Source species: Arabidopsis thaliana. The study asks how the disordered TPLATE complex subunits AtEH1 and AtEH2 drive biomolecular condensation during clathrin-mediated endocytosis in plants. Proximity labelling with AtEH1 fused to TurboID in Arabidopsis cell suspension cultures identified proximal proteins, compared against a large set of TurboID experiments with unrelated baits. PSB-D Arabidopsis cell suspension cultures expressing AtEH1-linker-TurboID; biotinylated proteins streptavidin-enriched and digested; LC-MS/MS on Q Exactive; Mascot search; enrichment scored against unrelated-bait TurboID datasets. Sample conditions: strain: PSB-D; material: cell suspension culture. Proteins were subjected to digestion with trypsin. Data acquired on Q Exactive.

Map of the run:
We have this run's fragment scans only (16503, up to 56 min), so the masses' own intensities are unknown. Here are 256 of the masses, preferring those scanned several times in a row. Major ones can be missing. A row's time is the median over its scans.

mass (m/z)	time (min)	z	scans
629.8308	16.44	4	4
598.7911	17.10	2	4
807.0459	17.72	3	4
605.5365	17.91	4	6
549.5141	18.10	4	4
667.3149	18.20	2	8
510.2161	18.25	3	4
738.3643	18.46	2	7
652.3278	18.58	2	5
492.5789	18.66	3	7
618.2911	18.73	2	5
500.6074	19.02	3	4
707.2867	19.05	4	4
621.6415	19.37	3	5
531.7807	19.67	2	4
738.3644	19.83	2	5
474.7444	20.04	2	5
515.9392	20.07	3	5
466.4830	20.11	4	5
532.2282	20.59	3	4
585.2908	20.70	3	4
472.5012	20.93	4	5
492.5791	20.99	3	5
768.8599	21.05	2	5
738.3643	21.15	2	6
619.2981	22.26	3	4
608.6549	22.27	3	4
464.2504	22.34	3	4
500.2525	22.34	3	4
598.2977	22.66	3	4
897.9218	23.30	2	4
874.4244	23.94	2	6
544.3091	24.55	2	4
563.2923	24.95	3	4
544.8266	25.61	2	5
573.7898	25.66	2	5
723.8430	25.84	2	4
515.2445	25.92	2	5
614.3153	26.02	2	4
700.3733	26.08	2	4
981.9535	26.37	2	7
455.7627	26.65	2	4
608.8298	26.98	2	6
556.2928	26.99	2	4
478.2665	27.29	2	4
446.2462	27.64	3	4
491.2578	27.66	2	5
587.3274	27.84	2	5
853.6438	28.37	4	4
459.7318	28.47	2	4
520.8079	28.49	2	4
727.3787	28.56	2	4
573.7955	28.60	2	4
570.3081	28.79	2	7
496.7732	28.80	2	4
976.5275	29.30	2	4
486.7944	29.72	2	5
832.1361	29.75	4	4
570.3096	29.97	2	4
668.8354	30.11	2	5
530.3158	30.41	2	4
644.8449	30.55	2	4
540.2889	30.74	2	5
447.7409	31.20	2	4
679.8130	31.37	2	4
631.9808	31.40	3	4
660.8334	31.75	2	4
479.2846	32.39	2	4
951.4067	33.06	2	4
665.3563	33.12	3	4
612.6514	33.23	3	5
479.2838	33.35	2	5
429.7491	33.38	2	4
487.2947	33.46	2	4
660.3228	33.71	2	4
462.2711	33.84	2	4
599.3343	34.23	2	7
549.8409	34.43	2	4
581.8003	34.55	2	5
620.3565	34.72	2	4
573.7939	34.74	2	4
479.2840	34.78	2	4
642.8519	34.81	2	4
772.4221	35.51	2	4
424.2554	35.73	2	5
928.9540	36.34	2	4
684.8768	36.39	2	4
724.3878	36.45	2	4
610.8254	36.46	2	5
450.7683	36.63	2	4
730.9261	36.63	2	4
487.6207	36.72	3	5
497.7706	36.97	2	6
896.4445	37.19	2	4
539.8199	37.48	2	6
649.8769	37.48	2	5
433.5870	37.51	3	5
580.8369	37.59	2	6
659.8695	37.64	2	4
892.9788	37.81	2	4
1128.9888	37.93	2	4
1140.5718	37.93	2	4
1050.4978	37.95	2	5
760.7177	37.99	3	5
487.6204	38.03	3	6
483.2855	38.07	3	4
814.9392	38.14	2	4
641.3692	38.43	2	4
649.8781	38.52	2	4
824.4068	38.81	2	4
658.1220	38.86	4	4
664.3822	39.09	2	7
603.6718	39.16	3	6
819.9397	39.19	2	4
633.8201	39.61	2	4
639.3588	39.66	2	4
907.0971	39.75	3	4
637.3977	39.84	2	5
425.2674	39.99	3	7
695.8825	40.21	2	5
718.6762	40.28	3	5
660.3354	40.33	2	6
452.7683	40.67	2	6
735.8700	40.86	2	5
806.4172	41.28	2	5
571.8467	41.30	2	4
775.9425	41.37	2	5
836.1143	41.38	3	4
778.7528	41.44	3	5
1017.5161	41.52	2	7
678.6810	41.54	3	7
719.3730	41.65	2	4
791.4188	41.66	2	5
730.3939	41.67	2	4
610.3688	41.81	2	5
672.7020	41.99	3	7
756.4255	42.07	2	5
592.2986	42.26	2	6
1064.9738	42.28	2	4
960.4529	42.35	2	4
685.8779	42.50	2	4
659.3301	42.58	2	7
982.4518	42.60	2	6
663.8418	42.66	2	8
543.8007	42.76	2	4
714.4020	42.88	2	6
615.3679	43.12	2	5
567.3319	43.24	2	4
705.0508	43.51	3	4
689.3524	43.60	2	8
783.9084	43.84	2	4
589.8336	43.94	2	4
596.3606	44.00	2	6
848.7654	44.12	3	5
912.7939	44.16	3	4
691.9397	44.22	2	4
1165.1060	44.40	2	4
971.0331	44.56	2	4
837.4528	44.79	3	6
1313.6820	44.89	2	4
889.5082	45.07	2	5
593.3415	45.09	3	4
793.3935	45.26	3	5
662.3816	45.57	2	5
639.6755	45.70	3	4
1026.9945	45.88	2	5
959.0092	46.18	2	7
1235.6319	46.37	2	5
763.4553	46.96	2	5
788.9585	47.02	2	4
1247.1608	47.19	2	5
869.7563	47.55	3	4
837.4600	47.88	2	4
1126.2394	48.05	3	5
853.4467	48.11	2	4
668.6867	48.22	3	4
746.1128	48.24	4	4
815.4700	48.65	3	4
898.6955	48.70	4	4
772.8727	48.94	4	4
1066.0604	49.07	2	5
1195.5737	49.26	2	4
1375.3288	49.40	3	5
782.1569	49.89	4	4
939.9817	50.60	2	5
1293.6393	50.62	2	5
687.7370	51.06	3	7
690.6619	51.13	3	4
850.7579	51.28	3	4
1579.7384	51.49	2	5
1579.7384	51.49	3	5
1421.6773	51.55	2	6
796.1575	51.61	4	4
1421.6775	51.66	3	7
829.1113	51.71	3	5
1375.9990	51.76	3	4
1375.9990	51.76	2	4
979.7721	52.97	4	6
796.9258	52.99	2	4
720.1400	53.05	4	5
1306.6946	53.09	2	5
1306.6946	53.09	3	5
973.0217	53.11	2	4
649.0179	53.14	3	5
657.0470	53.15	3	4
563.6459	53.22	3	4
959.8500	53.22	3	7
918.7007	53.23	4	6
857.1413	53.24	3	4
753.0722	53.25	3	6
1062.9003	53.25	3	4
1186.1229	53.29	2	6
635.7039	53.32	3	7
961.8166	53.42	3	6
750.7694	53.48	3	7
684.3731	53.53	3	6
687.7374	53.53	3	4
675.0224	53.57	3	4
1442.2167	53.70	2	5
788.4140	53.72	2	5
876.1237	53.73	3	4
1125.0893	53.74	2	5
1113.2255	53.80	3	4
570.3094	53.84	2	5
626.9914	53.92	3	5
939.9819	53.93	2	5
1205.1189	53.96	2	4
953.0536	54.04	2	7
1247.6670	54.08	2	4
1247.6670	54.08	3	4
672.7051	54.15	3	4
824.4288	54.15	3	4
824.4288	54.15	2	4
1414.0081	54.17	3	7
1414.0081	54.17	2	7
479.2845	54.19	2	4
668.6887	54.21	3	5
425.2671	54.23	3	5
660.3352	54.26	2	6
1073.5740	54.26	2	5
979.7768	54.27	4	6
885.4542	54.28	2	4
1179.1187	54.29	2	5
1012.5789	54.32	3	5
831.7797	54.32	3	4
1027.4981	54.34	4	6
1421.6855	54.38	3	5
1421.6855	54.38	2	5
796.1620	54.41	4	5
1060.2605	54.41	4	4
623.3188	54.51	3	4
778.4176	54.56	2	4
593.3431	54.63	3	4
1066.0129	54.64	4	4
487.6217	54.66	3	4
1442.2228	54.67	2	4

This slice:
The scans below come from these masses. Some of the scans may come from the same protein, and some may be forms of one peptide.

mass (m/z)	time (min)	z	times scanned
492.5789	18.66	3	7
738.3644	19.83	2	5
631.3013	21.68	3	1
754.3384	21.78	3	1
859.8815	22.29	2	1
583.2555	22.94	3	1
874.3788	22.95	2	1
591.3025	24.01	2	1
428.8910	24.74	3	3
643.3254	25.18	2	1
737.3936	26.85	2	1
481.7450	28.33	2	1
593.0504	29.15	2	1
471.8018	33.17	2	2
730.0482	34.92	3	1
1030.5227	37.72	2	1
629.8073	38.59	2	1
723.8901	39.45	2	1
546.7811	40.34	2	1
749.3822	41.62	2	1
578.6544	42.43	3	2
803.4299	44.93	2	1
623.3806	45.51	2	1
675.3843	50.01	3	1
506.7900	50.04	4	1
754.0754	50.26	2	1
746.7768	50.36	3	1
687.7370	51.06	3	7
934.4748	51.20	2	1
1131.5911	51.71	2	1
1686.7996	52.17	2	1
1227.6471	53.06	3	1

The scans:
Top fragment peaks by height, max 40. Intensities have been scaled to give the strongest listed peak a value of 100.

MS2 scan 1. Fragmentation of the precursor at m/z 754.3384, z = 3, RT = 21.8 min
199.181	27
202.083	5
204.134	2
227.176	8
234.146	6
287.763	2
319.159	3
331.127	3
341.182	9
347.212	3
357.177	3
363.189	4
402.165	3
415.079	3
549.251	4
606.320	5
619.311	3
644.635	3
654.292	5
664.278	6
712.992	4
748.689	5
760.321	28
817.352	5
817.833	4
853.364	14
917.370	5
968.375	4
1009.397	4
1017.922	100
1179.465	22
Assignment: LISNEANPDKPDSTDDADESK
P(correct): 99%
Competing matches: none in contention
Source protein: K+-H+ exchange-like protein (AXX17_At1g48190, A0A178WHB2)
Explained peaks:
199.181 → a2
202.083 → internal-SN
227.176 → b2
234.146 → y2
331.127 → internal-SNE
341.182 → internal-PDK
363.189 → y3
402.165 → internal-SNEA
549.251 → y5
654.292 → y12^2
664.278 → y6
760.321 → y14^2
817.352 → y15^2
917.370 → y17^2
1009.397 → y19-NH3^2
1017.922 → y19^2
1179.465 → y11

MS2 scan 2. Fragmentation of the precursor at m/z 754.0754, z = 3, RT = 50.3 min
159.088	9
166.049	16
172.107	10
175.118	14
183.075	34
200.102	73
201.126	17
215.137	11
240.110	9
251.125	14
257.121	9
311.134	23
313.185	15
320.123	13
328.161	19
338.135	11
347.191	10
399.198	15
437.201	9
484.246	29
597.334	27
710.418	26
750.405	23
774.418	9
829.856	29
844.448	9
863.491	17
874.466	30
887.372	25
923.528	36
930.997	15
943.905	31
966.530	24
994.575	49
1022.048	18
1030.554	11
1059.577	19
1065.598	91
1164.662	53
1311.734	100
Assignment: AQQALSSYVFVAANVILHAEK picked at isotope +1
P(correct): 99%
Competing matches: none in contention
Source protein: tRNA (guanosine(18)-2'-O)-methyltransferase TARBP1 (TRM3, F4JP86)
Explained peaks:
172.107 → a2
183.075 → b2-NH3
200.102 → b2
257.121 → internal-QQ
311.134 → b3-NH3
313.185 → internal-QAL
320.123 → internal-SSY-H2O
328.161 → b3
338.135 → internal-SSY
347.191 → y3
399.198 → b4
437.201 → internal-SSYV
484.246 → y4
597.334 → y5
710.418 → y6
874.466 → y16^2
923.528 → y8
930.997 → y17^2
966.530 → y18^2
994.575 → y9
1022.048 → y19-NH3^2
1030.554 → y19^2
1065.598 → y10
1164.662 → y11
1311.734 → y12

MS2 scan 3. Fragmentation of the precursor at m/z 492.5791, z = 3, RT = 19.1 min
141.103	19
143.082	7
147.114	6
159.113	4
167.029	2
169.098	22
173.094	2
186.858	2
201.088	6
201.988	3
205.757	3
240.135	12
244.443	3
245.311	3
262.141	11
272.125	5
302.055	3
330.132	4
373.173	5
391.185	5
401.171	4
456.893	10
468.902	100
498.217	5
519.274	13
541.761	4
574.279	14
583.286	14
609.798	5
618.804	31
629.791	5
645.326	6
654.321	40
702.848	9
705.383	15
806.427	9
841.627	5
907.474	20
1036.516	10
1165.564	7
Assignment: APAAEETTSVKEDK
P(correct): 99%
Competing matches: none in contention
Source protein: Co-chaperone protein p23-1 (P23-1, Q8L7U4)
Explained peaks:
141.103 → a2
143.082 → internal-AA
147.114 → y1
169.098 → b2
173.094 → internal-AE-CO
201.088 → internal-AE
240.135 → b3
262.141 → y2
272.125 → internal-AAE
330.132 → internal-AEE
373.173 → y3-H2O
391.185 → y3
401.171 → internal-AAEE
468.902 → y13^3
519.274 → y4
574.279 → y10-H2O^2
583.286 → y10^2
609.798 → y11-H2O^2
618.804 → y11^2
645.326 → y12-H2O^2
654.321 → y12^2
702.848 → y13^2
705.383 → y6
806.427 → y7
907.474 → y8
1036.516 → y9
1165.564 → y10

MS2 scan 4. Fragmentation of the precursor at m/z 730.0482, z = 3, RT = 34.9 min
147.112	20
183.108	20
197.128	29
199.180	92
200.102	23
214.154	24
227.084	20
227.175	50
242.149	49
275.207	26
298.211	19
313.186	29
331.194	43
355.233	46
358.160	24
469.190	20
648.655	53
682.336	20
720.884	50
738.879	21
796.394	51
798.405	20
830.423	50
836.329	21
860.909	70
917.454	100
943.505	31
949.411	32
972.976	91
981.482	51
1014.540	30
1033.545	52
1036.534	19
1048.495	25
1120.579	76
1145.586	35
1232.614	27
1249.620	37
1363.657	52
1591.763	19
Assignment: ILQIEDLNESSTDNDLIKK
P(correct): 99%
Competing matches: none in contention
Source protein: J domain-containing protein (C24_LOCUS7100, A0A5S9WWD3)
Explained peaks:
147.112 → y1
199.180 → a2
214.154 → internal-LQ-CO
227.175 → b2
242.149 → internal-LQ
275.207 → y2
355.233 → b3
358.160 → internal-IED
682.336 → y12^2
738.879 → y13^2
796.394 → y14^2
860.909 → y15^2
917.454 → y16^2
972.976 → y17-NH3^2
981.482 → y17^2
1033.545 → y9
1120.579 → y10
1249.620 → y11
1363.657 → y12
1591.763 → y14

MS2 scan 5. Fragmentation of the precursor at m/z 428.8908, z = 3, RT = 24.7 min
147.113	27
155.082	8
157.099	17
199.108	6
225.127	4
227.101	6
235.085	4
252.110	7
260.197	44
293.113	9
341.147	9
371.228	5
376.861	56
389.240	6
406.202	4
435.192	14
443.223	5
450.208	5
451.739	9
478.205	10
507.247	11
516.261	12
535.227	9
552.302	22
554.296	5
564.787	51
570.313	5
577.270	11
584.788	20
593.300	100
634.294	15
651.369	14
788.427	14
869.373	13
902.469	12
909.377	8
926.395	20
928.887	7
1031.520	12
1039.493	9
Assignment: VGPENHVYELK
P(correct): 99%
Competing matches: none in contention
Source protein: Co-chaperone protein p23-1 (P23-1, Q8L7U4)
Explained peaks:
147.113 → y1
155.082 → internal-GP
157.099 → b2
199.108 → internal-PE-CO
227.101 → internal-PE
252.110 → internal-NH
260.197 → y2
293.113 → internal-YE
341.147 → internal-PEN
371.228 → y3-H2O
376.861 → y9^3
389.240 → y3
443.223 → y7-NH3^2
451.739 → y7^2
478.205 → internal-PENH
516.261 → y8^2
552.302 → y4
564.787 → y9^2
577.270 → internal-PENHV
584.788 → y10-NH3^2
593.300 → y10^2
634.294 → b6
651.369 → y5
788.427 → y6
902.469 → y7
1031.520 → y8

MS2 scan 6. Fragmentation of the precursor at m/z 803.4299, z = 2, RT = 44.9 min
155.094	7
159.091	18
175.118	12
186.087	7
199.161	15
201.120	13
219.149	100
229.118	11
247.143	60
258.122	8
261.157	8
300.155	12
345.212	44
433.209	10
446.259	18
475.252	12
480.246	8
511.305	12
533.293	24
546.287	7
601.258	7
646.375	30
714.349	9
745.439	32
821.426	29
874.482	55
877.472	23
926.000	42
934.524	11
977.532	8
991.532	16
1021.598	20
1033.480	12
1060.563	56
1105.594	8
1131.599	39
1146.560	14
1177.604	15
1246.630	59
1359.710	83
Assignment: FVLDAWEVLSTPTK
P(correct): 99%
Competing matches: none in contention
Source protein: J domain-containing protein (C24_LOCUS7100, A0A5S9WWD3)
Explained peaks:
159.091 → imm. W
219.149 → a2
229.118 → internal-LD
247.143 → b2
258.122 → internal-AW
300.155 → internal-LDA
345.212 → y3
446.259 → y4
475.252 → b4
533.293 → y5
546.287 → b5
646.375 → y6
745.439 → y7
874.482 → y8
1060.563 → y9
1131.599 → y10
1246.630 → y11
1359.710 → y12

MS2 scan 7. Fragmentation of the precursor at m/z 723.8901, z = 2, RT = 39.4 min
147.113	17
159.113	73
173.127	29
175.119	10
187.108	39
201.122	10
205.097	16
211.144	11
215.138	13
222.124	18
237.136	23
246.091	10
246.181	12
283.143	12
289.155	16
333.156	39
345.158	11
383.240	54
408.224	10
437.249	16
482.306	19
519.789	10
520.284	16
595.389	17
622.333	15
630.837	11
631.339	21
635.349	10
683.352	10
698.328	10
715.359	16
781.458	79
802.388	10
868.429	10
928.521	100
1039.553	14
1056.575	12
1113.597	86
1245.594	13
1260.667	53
Assignment: SVFGQFGELVHVK
P(correct): 99%
Competing matches: none in contention
Source protein: Polyadenylate-binding protein RBP45C (RBP45C, Q93W34)
Explained peaks:
147.113 → y1
159.113 → a2
187.108 → b2
205.097 → internal-FG
246.181 → y2
333.156 → internal-FGQ
383.240 → y3
482.306 → y4
519.789 → y9-H2O^2
520.284 → y9-NH3^2
595.389 → y5
622.333 → y11-NH3^2
630.837 → y11^2
781.458 → y7
928.521 → y8
1039.553 → y9-NH3
1056.575 → y9
1113.597 → y10
1260.667 → y11

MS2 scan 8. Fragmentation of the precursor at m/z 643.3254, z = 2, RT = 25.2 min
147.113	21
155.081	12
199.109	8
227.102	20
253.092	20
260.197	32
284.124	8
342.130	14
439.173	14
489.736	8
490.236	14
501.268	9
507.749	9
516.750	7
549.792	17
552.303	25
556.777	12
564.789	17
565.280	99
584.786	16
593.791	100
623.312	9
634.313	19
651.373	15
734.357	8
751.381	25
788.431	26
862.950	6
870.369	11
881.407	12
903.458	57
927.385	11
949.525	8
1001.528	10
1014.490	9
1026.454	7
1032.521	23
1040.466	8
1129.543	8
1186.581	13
Relative to scan 5, this peptide measures about 0.99 Da heavier. Shared peaks include that scan's y1, y2, y4, y5 and y6. Shifted by that mass, divided by the ion's charge: that scan's y7 to 903.458, y8^2 to 516.750, y9^2 to 565.280, y10^2 to 593.791.
Assignment: VGPEN[Deamidated]HVYELK
P(correct): 99%
Competing matches: none in contention
Source protein: Co-chaperone protein p23-1 (P23-1, Q8L7U4)
Explained peaks:
147.113 → y1
155.081 → internal-GP
199.109 → internal-PE-CO
227.102 → internal-PE
253.092 → internal-N[Deamidated]H
260.197 → y2
284.124 → internal-GPE
342.130 → internal-PEN[Deamidated]
507.749 → y8-H2O^2
516.750 → y8^2
552.303 → y4
565.280 → y9^2
584.786 → y10-H2O^2
593.791 → y10^2
651.373 → y5
788.431 → y6
903.458 → y7
1014.490 → y8-H2O
1026.454 → b9
1129.543 → y9
1186.581 → y10

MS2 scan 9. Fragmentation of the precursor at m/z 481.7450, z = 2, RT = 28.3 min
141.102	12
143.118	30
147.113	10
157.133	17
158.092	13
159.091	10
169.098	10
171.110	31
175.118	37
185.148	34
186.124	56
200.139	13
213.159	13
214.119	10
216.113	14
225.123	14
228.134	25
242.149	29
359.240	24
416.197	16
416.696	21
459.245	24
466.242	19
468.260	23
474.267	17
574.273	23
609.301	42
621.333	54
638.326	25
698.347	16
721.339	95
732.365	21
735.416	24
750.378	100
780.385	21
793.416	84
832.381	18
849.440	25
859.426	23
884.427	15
Assignment: LQFDFHR
P(correct): 95%
Competing matches: none in contention
Source protein: Protein HLB1 (HLB1, Q9FHY8)
Explained peaks:
158.092 → y1-NH3
175.118 → y1
225.123 → b2-NH3
242.149 → b2
416.197 → y6-H2O^2
459.245 → y3
574.273 → y4
721.339 → y5

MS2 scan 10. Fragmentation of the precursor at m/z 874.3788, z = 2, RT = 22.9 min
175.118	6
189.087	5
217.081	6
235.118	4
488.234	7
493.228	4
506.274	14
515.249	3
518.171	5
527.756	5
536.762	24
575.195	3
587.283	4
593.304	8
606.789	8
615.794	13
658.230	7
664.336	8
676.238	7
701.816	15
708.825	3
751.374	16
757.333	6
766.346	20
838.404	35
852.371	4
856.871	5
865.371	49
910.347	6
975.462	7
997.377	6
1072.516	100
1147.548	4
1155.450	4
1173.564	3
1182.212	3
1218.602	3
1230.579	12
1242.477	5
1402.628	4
Assignment: SEEGDGTPHSSASPFSR
P(correct): 99%
Competing matches: none in contention
Source protein: Protein HLB1 (HLB1, Q9FHY8)
Explained peaks:
175.118 → y1
189.087 → a2
217.081 → b2
235.118 → internal-PH
488.234 → y9^2
506.274 → y4
518.171 → b5
527.756 → y10-H2O^2
536.762 → y10^2
575.195 → b6
587.283 → y11^2
593.304 → y5
606.789 → y12-H2O^2
615.794 → y12^2
658.230 → b7-H2O
664.336 → y6
676.238 → b7
701.816 → y14^2
751.374 → y7
757.333 → y15-H2O^2
766.346 → y15^2
838.404 → y8
865.371 → precursor-H2O^2
910.347 → b9
975.462 → y9
997.377 → b10
1072.516 → y10
1155.450 → b12
1173.564 → y11
1230.579 → y12
1242.477 → b13
1402.628 → y14

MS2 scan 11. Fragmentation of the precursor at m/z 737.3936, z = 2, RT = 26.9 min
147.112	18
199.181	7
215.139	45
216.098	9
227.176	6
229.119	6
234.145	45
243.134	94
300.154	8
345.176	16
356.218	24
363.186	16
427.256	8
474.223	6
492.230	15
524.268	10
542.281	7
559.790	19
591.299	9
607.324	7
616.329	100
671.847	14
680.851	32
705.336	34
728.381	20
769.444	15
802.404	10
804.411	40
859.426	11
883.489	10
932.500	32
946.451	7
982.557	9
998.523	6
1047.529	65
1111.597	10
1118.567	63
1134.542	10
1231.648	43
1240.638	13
Assignment: LELADKVNVEESK
P(correct): 99%
Competing matches: none in contention
Source protein: Co-chaperone protein p23-1 (P23-1, Q8L7U4)
Explained peaks:
147.112 → y1
215.139 → a2
229.119 → internal-VE
234.145 → y2
243.134 → b2
300.154 → internal-LAD
345.176 → y3-H2O
356.218 → b3
363.186 → y3
427.256 → b4
474.223 → y4-H2O
492.230 → y4
524.268 → y9^2
542.281 → b5
559.790 → y10^2
591.299 → y5
607.324 → y11-H2O^2
616.329 → y11^2
671.847 → y12-H2O^2
680.851 → y12^2
705.336 → y6
728.381 → precursor-H2O^2
769.444 → b7
804.411 → y7
883.489 → b8
932.500 → y8
982.557 → b9
1047.529 → y9
1111.597 → b10
1118.567 → y10
1231.648 → y11
1240.638 → b11

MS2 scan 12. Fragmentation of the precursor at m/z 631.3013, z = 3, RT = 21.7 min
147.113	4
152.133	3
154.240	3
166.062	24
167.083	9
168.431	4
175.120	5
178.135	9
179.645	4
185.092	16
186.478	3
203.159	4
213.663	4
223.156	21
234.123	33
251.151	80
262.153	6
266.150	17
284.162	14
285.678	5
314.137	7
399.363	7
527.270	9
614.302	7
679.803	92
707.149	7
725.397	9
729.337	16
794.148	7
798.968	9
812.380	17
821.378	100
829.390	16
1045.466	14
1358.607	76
Assignment: LHPSVPSESETNSHQSR
P(correct): 99%
Competing matches: none in contention
Source protein: Serine/threonine-protein kinase Nek5 (NEK5, Q0WPH8)
Explained peaks:
167.083 → internal-PS-H2O
175.120 → y1
185.092 → internal-PS
223.156 → a2
251.151 → b2
262.153 → y2
266.150 → internal-PSV-H2O
284.162 → internal-PSV
314.137 → internal-PSE
527.270 → y4
614.302 → y5
679.803 → y12^2
729.337 → y13^2
821.378 → y15^2
829.390 → y7
1045.466 → y9
1358.607 → y12

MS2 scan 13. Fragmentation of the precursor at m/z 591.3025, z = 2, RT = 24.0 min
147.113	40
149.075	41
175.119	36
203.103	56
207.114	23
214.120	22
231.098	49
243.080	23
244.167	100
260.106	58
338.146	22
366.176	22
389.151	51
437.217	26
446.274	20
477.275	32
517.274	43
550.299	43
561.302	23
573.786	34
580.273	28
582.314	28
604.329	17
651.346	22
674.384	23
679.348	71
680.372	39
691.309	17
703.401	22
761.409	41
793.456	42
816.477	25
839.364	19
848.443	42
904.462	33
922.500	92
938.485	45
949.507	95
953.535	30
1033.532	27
Assignment: MQELAEHVPK
P(correct): 99%
Competing matches: none in contention
Source protein: DNA replication licensing factor MCM7 (MCM7, P43299)
Explained peaks:
147.113 → y1
243.080 → b2-NH3
244.167 → y2
260.106 → b2
338.146 → internal-AEH
366.176 → internal-EHV
389.151 → b3
437.217 → internal-AEHV
517.274 → y9-NH3^2
680.372 → y6
793.456 → y7
839.364 → b7
922.500 → y8
1033.532 → y9-NH3

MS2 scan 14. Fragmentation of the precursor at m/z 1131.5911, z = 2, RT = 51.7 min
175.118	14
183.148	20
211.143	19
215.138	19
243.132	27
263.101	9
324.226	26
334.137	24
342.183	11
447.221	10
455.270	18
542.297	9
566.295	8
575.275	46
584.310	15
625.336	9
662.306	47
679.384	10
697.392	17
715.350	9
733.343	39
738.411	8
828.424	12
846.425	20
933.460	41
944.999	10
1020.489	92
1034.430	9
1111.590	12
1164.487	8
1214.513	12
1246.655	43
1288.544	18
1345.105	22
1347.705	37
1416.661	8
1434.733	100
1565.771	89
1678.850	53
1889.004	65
Assignment: EIMPILMSTLISSLASPSSER
P(correct): 99%
Competing matches: none in contention
Source protein: Protein ILITYHIA (ILA, F4I893)
Explained peaks:
175.118 → y1
183.148 → internal-PI-CO
211.143 → internal-PI
215.138 → a2
243.132 → b2
324.226 → internal-PIL
342.183 → internal-IMP
542.297 → internal-PILMS
566.295 → b5-H2O
575.275 → y5
584.310 → b5
662.306 → y6
679.384 → b6-H2O
697.392 → b6
733.343 → y7
828.424 → b7
846.425 → y8
933.460 → y9
944.999 → y18^2
1020.489 → y10
1111.590 → b10-H2O
1246.655 → y12
1347.705 → y13
1434.733 → y14
1565.771 → y15
1678.850 → y16
1889.004 → y18

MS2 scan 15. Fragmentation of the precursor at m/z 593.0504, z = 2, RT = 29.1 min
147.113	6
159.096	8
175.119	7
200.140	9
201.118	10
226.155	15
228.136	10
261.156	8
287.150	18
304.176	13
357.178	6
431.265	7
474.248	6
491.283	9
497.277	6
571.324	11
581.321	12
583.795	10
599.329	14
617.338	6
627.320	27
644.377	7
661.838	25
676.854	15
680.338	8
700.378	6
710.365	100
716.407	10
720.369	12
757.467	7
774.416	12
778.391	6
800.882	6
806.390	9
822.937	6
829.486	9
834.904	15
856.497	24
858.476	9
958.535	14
Assignment: no reliable match

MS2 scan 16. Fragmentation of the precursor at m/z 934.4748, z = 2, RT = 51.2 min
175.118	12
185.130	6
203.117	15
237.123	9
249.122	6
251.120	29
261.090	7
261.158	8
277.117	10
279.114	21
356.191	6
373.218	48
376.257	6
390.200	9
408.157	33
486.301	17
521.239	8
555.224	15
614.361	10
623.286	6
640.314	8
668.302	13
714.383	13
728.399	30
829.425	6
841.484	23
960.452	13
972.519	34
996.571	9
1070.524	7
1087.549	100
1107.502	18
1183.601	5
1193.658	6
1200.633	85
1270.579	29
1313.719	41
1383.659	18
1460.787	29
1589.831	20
Assignment: FMEFLIDMLNQLPTR
P(correct): 99%
Competing matches: none in contention
Source protein: EMB2765 (AXX17_At2g35650, A0A178VV92)
Explained peaks:
175.118 → y1
249.122 → internal-EF-CO
251.120 → a2
261.090 → internal-ME
261.158 → internal-FL
277.117 → internal-EF
279.114 → b2
356.191 → y3-NH3
373.218 → y3
390.200 → internal-EFL
408.157 → b3
486.301 → y4
521.239 → internal-MEFL
555.224 → b4
614.361 → y5
640.314 → a5
668.302 → b5
728.399 → y6
841.484 → y7
972.519 → y8
1070.524 → y9-NH3
1087.549 → y9
1183.601 → y10-NH3
1200.633 → y10
1313.719 → y11
1460.787 → y12
1589.831 → y13

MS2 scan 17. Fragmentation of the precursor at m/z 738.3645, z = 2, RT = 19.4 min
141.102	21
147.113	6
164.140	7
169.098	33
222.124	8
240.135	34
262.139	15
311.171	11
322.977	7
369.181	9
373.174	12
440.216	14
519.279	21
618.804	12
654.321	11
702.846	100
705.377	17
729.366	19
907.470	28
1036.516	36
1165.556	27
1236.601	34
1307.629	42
The same neutral mass as scan 3, in a different charge state and at about the same time. The peaks in common include that scan's y4, y6, y8, y9, y10, y11^2, y12^2 and y13^2.
Assignment: APAAEETTSVKEDK
P(correct): 99%
Competing matches: none in contention
Source protein: Co-chaperone protein p23-1 (P23-1, Q8L7U4)
Explained peaks:
141.102 → a2
147.113 → y1
169.098 → b2
222.124 → b3-H2O
240.135 → b3
262.139 → y2
311.171 → b4
373.174 → y3-H2O
440.216 → b5
519.279 → y4
618.804 → y11^2
654.321 → y12^2
702.846 → y13^2
705.377 → y6
729.366 → precursor-H2O^2
907.470 → y8
1036.516 → y9
1165.556 → y10
1236.601 → y11
1307.629 → y12

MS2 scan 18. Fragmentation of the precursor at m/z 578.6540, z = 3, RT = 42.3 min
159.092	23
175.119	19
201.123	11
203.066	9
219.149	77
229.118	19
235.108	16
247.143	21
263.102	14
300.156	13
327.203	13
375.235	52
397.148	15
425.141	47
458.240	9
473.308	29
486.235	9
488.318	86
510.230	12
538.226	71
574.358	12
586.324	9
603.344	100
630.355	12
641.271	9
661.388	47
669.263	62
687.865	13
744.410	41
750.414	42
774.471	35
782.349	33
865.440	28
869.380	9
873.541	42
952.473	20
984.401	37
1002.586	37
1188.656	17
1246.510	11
Against scan 6, this peptide measures about 128.09 Da heavier. Recurring here: that scan's b2. Moved by the same mass: that scan's y3 to 473.308 (y4 here), y4 to 574.358 (y5 here), y5 to 661.388 (y6 here), y6 to 774.471 (y7 here), y7 to 873.541 (y8 here).
Assignment: FVLDAWEVLSTPTKK
P(correct): 99%
Competing matches: none in contention
Source protein: J domain-containing protein (C24_LOCUS7100, A0A5S9WWD3)
Explained peaks:
159.092 → imm. W
219.149 → a2
247.143 → b2
300.156 → internal-LDA
327.203 → internal-PTK
473.308 → y4
486.235 → internal-LDAW
574.358 → y5
586.324 → y10-NH3^2
630.355 → y11^2
661.388 → y6
687.865 → y12^2
744.410 → y13^2
774.471 → y7
873.541 → y8
1002.586 → y9
1188.656 → y10
Likely also present: DDGHIMLSDFDLSLR (3+, m/z 578.61): y1 175.119, y3 375.235, b4 425.141, y4 488.318, b5 538.226, y5 603.344, b6 669.263, y6 750.414, b7 782.349, y7 865.440, b8 869.380, y8 952.473, b11 1246.510

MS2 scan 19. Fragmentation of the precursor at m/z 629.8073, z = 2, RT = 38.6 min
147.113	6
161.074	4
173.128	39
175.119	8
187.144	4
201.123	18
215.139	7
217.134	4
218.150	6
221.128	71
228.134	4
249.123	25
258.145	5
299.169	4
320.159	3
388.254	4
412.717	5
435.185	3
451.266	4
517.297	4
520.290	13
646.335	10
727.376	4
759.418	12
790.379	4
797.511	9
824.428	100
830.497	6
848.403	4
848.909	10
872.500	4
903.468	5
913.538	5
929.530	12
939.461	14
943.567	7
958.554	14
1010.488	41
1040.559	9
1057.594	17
Assignment: TFADPFEIYR
P(correct): 99%
Competing matches: none in contention
Source protein: Anthranilate synthase alpha subunit 2, chloroplastic (ASA2, P32069)
Explained peaks:
175.119 → y1
221.128 → a2
249.123 → b2
320.159 → b3
412.717 → y6^2
435.185 → b4
451.266 → y3
727.376 → y5
824.428 → y6
939.461 → y7
1010.488 → y8
Likely also present: TVQGLIEELQK (2+, m/z 629.36): y1 147.113, b2 201.123, y3 388.254, y4 517.297, y5 646.335, y6 759.418, y8 929.530

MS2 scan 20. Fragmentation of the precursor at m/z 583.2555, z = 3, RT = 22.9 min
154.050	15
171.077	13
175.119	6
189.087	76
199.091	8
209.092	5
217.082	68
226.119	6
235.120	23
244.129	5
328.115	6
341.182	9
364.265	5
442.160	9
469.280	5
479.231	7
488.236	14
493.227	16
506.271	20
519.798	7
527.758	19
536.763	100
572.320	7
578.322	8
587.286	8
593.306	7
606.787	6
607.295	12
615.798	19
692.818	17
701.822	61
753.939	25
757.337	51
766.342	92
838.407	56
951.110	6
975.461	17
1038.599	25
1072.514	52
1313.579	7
The same neutral mass as scan 10, in a different charge state and at about the same time. Shared peaks include scan 10's y9, y9^2, y10, y10^2, y11^2, y12^2, y14^2 and y15^2.
Assignment: SEEGDGTPHSSASPFSR
P(correct): 99%
Competing matches: none in contention
Source protein: Protein HLB1 (HLB1, Q9FHY8)
Explained peaks:
175.119 → y1
189.087 → a2
217.082 → b2
235.120 → internal-PH
328.115 → b3-H2O
479.231 → y9-H2O^2
488.236 → y9^2
506.271 → y4
527.758 → y10-H2O^2
536.763 → y10^2
587.286 → y11^2
593.306 → y5
606.787 → y12-H2O^2
615.798 → y12^2
692.818 → y14-H2O^2
701.822 → y14^2
757.337 → y15-H2O^2
766.342 → y15^2
838.407 → y8
975.461 → y9
1072.514 → y10

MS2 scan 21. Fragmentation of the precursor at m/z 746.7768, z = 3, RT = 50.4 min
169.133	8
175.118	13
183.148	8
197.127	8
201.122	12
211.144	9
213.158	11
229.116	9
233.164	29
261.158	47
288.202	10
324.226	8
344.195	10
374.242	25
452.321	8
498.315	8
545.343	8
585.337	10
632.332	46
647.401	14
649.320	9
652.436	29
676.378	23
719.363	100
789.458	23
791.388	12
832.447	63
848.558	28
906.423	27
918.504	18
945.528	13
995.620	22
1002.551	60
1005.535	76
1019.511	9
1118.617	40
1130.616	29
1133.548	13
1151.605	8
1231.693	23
Assignment: SLKPLLPVFLQGLISGSAELR
P(correct): 99%
Competing matches: none in contention
Source protein: Protein ILITYHIA (ILA, F4I893)
Explained peaks:
169.133 → internal-PV-CO
175.118 → y1
183.148 → internal-PL-CO
197.127 → internal-PV
201.122 → b2
211.144 → internal-PL
233.164 → internal-FL-CO
261.158 → internal-FL
288.202 → y2
324.226 → internal-PLL
344.195 → internal-PVF
452.321 → internal-LKPL
498.315 → b9^2
585.337 → internal-PVFLQ
632.332 → y6
647.401 → b12^2
652.436 → b6
719.363 → y7
832.447 → y8
848.558 → b8
945.528 → y9
995.620 → b9
1002.551 → y10
1130.616 → y11

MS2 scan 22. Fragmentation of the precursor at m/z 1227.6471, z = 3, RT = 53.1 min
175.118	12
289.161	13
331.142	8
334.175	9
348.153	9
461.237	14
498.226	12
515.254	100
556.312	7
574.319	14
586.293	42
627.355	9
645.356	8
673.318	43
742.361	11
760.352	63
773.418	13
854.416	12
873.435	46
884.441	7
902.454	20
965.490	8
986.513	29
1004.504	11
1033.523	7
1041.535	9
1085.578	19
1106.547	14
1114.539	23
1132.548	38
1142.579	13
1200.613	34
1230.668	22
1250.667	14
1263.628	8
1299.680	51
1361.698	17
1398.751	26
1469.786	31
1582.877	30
Assignment: EFAILAQETEPLLEGTDQILAVVDVLLSSAPENR
P(correct): 99%
Competing matches: none in contention
Source protein: J domain-containing protein (C24_LOCUS7100, A0A5S9WWD3)
Explained peaks:
175.118 → y1
289.161 → y2
348.153 → b3
461.237 → b4
498.226 → y4-NH3
515.254 → y4
556.312 → b5-H2O
574.319 → b5
586.293 → y5
645.356 → b6
673.318 → y6
760.352 → y7
773.418 → b7
873.435 → y8
884.441 → b8-H2O
902.454 → b8
986.513 → y9
1085.578 → y10
1114.539 → b10-H2O
1132.548 → b10
1200.613 → y11
1299.680 → y12
1398.751 → y13
1469.786 → y14
1582.877 → y15

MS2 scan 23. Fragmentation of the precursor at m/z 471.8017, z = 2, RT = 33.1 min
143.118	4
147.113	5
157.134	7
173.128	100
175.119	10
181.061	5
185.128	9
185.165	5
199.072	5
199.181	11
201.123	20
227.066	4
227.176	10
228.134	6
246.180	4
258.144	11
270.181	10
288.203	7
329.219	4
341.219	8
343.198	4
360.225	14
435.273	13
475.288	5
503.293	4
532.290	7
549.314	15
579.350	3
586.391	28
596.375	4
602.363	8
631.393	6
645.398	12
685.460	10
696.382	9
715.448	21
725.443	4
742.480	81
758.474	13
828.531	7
Assignment: LALGILASGK
P(correct): 75%
Competing matches: none in contention
Source protein: tRNA (guanosine(18)-2'-O)-methyltransferase TARBP1 (TRM3, F4JP86), if the peptide is right
Explained peaks:
147.113 → y1
157.134 → a2
185.128 → b2
475.288 → y5
645.398 → y7
758.474 → y8

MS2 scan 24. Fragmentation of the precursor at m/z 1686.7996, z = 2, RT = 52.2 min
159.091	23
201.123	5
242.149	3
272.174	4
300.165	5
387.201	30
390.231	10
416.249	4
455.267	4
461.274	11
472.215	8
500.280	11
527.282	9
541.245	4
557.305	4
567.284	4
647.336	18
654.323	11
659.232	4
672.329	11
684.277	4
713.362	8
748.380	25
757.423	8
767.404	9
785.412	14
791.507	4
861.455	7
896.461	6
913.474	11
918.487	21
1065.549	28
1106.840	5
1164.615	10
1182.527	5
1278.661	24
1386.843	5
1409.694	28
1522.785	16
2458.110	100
Assignment: SLWIGDLQPWMDENYLMNVFGLTGEATAAK picked at isotope +2
P(correct): 80%
Competing matches: SLWIGDLQ[Deamidated]PWMDENYLMNVFGLTGEATAAK picked at isotope +1 (5%)
Source protein: Polyadenylate-binding protein RBP45C (RBP45C, Q93W34)
Explained peaks for the first candidate:
159.091 → imm. W
201.123 → b2
242.149 → internal-LQ
387.201 → b3
390.231 → y4
461.274 → y5
472.215 → internal-WIGD
500.280 → b4
557.305 → b5
647.336 → y7
654.323 → b6-H2O
672.329 → b6
748.380 → y8
757.423 → a7
767.404 → b7-H2O
785.412 → b7
861.455 → y9
896.461 → b8-NH3
913.474 → b8
918.487 → y10
1065.549 → y11
1164.615 → y12
1278.661 → y13
1409.694 → y14
1522.785 → y15
2458.110 → y22

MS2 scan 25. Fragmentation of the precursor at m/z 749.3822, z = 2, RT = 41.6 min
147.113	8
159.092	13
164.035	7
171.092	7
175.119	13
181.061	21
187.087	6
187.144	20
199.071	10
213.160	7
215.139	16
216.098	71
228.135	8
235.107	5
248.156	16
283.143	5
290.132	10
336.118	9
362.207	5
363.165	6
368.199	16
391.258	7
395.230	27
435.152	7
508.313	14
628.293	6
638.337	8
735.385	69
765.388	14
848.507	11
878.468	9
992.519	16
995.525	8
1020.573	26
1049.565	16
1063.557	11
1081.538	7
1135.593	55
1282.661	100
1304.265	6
Assignment: SQFDGDLNLIFTK
P(correct): 99%
Competing matches: none in contention
Source protein: J domain-containing protein (C24_LOCUS7100, A0A5S9WWD3)
Explained peaks:
147.113 → y1
199.071 → b2-NH3
216.098 → b2
228.135 → internal-LN
248.156 → y2
362.207 → internal-IFT
363.165 → b3
395.230 → y3
435.152 → internal-FDGD
508.313 → y4
1020.573 → y9
1135.593 → y10
1282.661 → y11

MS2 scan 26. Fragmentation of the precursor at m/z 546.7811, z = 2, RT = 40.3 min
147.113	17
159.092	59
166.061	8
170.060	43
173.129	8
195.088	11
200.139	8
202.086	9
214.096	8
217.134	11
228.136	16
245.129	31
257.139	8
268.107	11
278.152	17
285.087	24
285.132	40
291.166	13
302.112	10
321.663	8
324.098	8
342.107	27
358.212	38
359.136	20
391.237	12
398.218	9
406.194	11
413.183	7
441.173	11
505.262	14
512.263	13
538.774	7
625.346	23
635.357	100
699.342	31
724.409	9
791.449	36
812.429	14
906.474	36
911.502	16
Assignment: WDGVPFLMK
P(correct): 99%
Competing matches: none in contention
Source protein: Glucose-6-phosphate 1-dehydrogenase 2, chloroplastic (G6PD2, Q9FY99) (or a close relative)
Explained peaks:
147.113 → y1
159.092 → imm. W
278.152 → y2
302.112 → b2
358.212 → internal-PFL
359.136 → b3
391.237 → y3
635.357 → y5
791.449 → y7
906.474 → y8

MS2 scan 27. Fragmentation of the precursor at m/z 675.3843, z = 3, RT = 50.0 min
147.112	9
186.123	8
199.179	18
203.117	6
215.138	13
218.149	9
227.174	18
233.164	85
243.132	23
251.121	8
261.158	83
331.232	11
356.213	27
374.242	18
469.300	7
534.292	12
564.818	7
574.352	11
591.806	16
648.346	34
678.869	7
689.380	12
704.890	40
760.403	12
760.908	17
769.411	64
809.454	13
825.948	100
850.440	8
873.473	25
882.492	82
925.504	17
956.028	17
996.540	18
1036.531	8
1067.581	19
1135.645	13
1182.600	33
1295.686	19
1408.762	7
Assignment: LFLLELLDAAVHDKDLAK
P(correct): 99%
Competing matches: none in contention
Source protein: tRNA (guanosine(18)-2'-O)-methyltransferase TARBP1 (TRM3, F4JP86)
Explained peaks:
147.112 → y1
199.179 → internal-LL-CO
215.138 → internal-LE-CO
218.149 → y2
227.174 → internal-LL
233.164 → a2
243.132 → internal-LE
261.158 → b2
331.232 → y3
356.213 → internal-LLE
374.242 → b3
469.300 → internal-LLEL
534.292 → y10^2
574.352 → y5
591.806 → y11^2
648.346 → y12^2
689.380 → y6
704.890 → y13^2
760.403 → y14-H2O^2
760.908 → y14-H2O^2 iso1
769.411 → y14^2
825.948 → y15^2
882.492 → y16^2
925.504 → y8
956.028 → y17^2
996.540 → y9
1067.581 → y10
1182.600 → y11
1295.686 → y12
1408.762 → y13

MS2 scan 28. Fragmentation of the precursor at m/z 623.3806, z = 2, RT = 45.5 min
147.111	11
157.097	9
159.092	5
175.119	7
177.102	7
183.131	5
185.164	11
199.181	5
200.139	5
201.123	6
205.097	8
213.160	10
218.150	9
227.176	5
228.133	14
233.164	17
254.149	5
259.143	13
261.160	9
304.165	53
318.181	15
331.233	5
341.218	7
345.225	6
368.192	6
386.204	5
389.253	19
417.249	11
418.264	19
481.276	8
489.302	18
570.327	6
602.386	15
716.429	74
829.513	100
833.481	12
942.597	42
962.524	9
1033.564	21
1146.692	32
Assignment: VGFLINLASLAK
P(correct): 99%
Competing matches: none in contention
Source protein: tRNA (guanosine(18)-2'-O)-methyltransferase TARBP1 (TRM3, F4JP86)
Explained peaks:
147.111 → y1
157.097 → b2
177.102 → internal-GF-CO
199.181 → internal-LI-CO
200.139 → y2-H2O
201.123 → y2-NH3
205.097 → internal-GF
218.150 → y2
227.176 → internal-LI
228.133 → internal-IN
233.164 → internal-FL-CO
261.160 → internal-FL
304.165 → b3
318.181 → internal-GFL
331.233 → y3
341.218 → internal-LIN
386.204 → internal-NLAS
389.253 → a4
417.249 → b4
418.264 → y4
489.302 → y5
602.386 → y6
716.429 → y7
829.513 → y8
942.597 → y9
1146.692 → y11

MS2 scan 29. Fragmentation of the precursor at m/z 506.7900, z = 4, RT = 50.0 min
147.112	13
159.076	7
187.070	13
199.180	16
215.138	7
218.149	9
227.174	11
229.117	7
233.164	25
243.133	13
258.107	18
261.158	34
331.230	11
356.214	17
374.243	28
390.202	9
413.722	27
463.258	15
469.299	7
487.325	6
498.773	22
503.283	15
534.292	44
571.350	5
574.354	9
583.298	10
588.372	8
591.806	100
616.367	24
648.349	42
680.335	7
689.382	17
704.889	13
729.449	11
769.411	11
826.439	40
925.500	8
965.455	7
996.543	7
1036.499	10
Same neutral mass as scan 27, at another charge and at about the same time. Shared peaks include scan 27's y6, y8, y9, y10^2, y11^2, y12^2, y13^2 and y14^2.
Assignment: LFLLELLDAAVHDKDLAK
P(correct): 99%
Competing matches: none in contention
Source protein: tRNA (guanosine(18)-2'-O)-methyltransferase TARBP1 (TRM3, F4JP86)
Explained peaks:
147.112 → y1
159.076 → internal-DA-CO
187.070 → internal-DA
199.180 → internal-LL-CO
215.138 → internal-LE-CO
218.149 → y2
227.174 → internal-LL
229.117 → internal-LD
233.164 → a2
243.133 → internal-LE
258.107 → internal-DAA
261.158 → b2
331.230 → y3
356.214 → internal-LLE
374.243 → b3
413.722 → y7^2
463.258 → y8^2
469.299 → internal-LLEL
487.325 → b4
498.773 → y9^2
503.283 → internal-FLLE
534.292 → y10^2
574.354 → y5
583.298 → y11-NH3^2
588.372 → a5
591.806 → y11^2
616.367 → b5
648.349 → y12^2
689.382 → y6
704.889 → y13^2
729.449 → b6
769.411 → y14^2
826.439 → y7
925.500 → y8
996.543 → y9

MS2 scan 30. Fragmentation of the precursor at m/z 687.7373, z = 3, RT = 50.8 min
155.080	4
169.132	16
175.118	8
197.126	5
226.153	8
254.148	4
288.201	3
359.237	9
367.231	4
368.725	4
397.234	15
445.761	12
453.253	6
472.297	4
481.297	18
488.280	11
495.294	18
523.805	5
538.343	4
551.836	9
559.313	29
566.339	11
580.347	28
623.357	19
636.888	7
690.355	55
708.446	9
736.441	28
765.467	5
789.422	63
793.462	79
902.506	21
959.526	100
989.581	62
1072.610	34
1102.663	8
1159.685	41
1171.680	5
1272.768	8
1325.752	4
Assignment: SEPPLPLRRLWLLPAFR
P(correct): 40%
Competing matches: SEPPLPLRRLLWLPAFR (5%)
Source protein: Uncharacterized protein (AN1_LOCUS18310, A0A5S9XSX6), if the peptide is right
Explained peaks for the first candidate:
175.118 → y1
523.805 → b9^2
580.347 → b10^2
1159.685 → b10

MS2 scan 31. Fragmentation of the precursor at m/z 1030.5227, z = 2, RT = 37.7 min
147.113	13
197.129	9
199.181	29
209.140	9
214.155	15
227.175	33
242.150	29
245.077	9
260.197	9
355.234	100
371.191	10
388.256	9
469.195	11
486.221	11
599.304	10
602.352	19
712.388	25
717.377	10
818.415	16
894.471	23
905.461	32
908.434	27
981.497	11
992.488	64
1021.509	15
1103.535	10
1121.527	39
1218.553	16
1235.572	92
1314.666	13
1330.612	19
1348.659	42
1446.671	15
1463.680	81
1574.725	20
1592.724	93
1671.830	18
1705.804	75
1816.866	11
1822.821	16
Against scan 4, the neutral mass is about 128.09 Da lighter. Shared peaks include that scan's b2, b3 and y1. Shifted by that mass: scan 4's y9 to 905.461 (y8 here), y10 to 992.488 (y9 here), y11 to 1121.527 (y10 here), y12 to 1235.572 (y11 here), y14 to 1463.680 (y13 here).
Assignment: ILQIEDLNESSTDNDLIK
P(correct): 99%
Competing matches: none in contention
Source protein: J domain-containing protein (C24_LOCUS7100, A0A5S9WWD3)
Explained peaks:
147.113 → y1
199.181 → a2
214.155 → internal-LQ-CO
227.175 → b2
242.150 → internal-LQ
245.077 → internal-ED
260.197 → y2
355.234 → b3
371.191 → internal-QIE
486.221 → internal-QIED
602.352 → y5
712.388 → b6
717.377 → y6
905.461 → y8
908.434 → y16-H2O^2
992.488 → y9
1021.509 → precursor-H2O^2
1121.527 → y10
1218.553 → y11-NH3
1235.572 → y11
1348.659 → y12
1463.680 → y13
1574.725 → y14-H2O
1592.724 → y14
1705.804 → y15

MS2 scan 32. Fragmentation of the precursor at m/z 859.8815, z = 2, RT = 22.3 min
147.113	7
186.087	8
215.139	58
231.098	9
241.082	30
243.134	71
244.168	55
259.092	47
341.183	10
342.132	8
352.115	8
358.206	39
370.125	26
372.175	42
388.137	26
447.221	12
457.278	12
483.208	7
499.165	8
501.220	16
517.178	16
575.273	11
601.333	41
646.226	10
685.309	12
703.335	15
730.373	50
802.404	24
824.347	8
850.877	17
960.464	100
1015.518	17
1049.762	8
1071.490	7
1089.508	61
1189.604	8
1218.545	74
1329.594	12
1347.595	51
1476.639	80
Assignment: IEEEEETEEGSVNPK
P(correct): 99%
Competing matches: none in contention
Source protein: hypothetical protein (At1g10140, A0A178WBF3)
Explained peaks:
147.113 → y1
215.139 → a2
231.098 → internal-ET
241.082 → internal-EE-H2O
243.134 → b2
244.168 → y2
259.092 → internal-EE
341.183 → y3-NH3
358.206 → y3
370.125 → internal-EEE-H2O
372.175 → b3
388.137 → internal-EEE
457.278 → y4
483.208 → b4-H2O
501.220 → b4
517.178 → internal-EEEE
601.333 → y6
730.373 → y7
850.877 → precursor-H2O^2
960.464 → y9
1071.490 → y10-H2O
1089.508 → y10
1218.545 → y11
1329.594 → y12-H2O
1347.595 → y12
1476.639 → y13
Likely also present: NATNETANVVQQGQDK (2+, m/z 858.91): b2 186.087, y4 447.221, y6 703.335, y7 802.404, y9 1015.518

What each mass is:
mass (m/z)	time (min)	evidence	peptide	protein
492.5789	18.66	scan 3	APAAEETTSVKEDK	P23-1
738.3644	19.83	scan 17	APAAEETTSVKEDK	P23-1
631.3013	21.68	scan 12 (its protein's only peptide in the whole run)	LHPSVPSESETNSHQSR	NEK5 (rests on one peptide)
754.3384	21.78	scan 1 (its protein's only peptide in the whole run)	LISNEANPDKPDSTDDADESK	K+-H+ exchange-like protein (A0A178WHB2) (rests on one peptide)
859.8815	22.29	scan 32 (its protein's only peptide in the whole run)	IEEEEETEEGSVNPK	hypothetical protein (A0A178WBF3) (rests on one peptide)
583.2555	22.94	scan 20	SEEGDGTPHSSASPFSR	HLB1
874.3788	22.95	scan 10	SEEGDGTPHSSASPFSR	HLB1
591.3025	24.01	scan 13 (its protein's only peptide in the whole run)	MQELAEHVPK	MCM7 (rests on one peptide)
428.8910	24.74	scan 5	VGPENHVYELK	P23-1
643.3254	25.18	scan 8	VGPEN[Deamidated]HVYELK	P23-1
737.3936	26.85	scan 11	LELADKVNVEESK	P23-1
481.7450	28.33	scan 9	LQFDFHR	HLB1
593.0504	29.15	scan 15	no label	-
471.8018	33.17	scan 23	LALGILASGK (uncertain)	TRM3, if the peptide is right
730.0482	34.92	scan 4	ILQIEDLNESSTDNDLIKK	J domain-containing protein (A0A5S9WWD3)
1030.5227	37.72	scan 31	ILQIEDLNESSTDNDLIK	J domain-containing protein (A0A5S9WWD3)
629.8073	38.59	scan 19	TFADPFEIYR	ASA2
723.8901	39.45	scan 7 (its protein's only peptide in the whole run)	SVFGQFGELVHVK	RBP45C (rests on one peptide)
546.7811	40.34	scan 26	WDGVPFLMK	G6PD2 (or a close relative)
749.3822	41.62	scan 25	SQFDGDLNLIFTK	J domain-containing protein (A0A5S9WWD3)
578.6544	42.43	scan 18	FVLDAWEVLSTPTKK	J domain-containing protein (A0A5S9WWD3)
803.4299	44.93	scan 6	FVLDAWEVLSTPTK	J domain-containing protein (A0A5S9WWD3)
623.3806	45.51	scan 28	VGFLINLASLAK	TRM3
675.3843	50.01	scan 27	LFLLELLDAAVHDKDLAK	TRM3
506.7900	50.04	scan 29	LFLLELLDAAVHDKDLAK	TRM3
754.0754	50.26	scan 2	AQQALSSYVFVAANVILHAEK picked at isotope +1	TRM3
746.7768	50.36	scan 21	SLKPLLPVFLQGLISGSAELR	ILA
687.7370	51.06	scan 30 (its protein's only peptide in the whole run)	SEPPLPLRRLWLLPAFR (only a guess)	Uncharacterized protein (A0A5S9XSX6), if the peptide is right (rests on one peptide)
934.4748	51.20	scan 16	FMEFLIDMLNQLPTR	EMB2765 (A0A178VV92)
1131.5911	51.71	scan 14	EIMPILMSTLISSLASPSSER	ILA
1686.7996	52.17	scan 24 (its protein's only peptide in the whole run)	SLWIGDLQPWMDENYLMNVFGLTGEATAAK picked at isotope +2 (uncertain)	RBP45C (rests on one peptide)
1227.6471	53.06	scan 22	EFAILAQETEPLLEGTDQILAVVDVLLSSAPENR	J domain-containing protein (A0A5S9WWD3)

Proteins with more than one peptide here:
- Scans 2, 27, 28 and 29: 3 peptides of tRNA (guanosine(18)-2'-O)-methyltransferase TARBP1 (TRM3, F4JP86). These scans cover residues 579-590, 1315-1332 and 1425-1445 of its 1828 residues. Scan 23 may belong here too.
- Scans 3, 5, 8, 11 and 17: 3 peptides of Co-chaperone protein p23-1 (P23-1, Q8L7U4). These scans cover residues 44-67 and 228-241 of its 241 residues.
- Scans 4, 6, 18, 22, 25 and 31: 6 peptides of J domain-containing protein (C24_LOCUS7100, A0A5S9WWD3). These scans cover residues 32-65, 75-93 and 118-145 of its 311 residues.
- Scans 7 and 24: 2 peptides of Polyadenylate-binding protein RBP45C (RBP45C, Q93W34). These scans cover residues 81-110 and 296-308 of its 415 residues.
- Scans 9, 10 and 20: 2 peptides of Protein HLB1 (HLB1, Q9FHY8). These scans cover residues 156-172 and 355-361 of its 565 residues.
- Scans 14 and 21: 2 peptides of Protein ILITYHIA (ILA, F4I893). These scans cover residues 1949-1969 and 2294-2314 of its 2696 residues.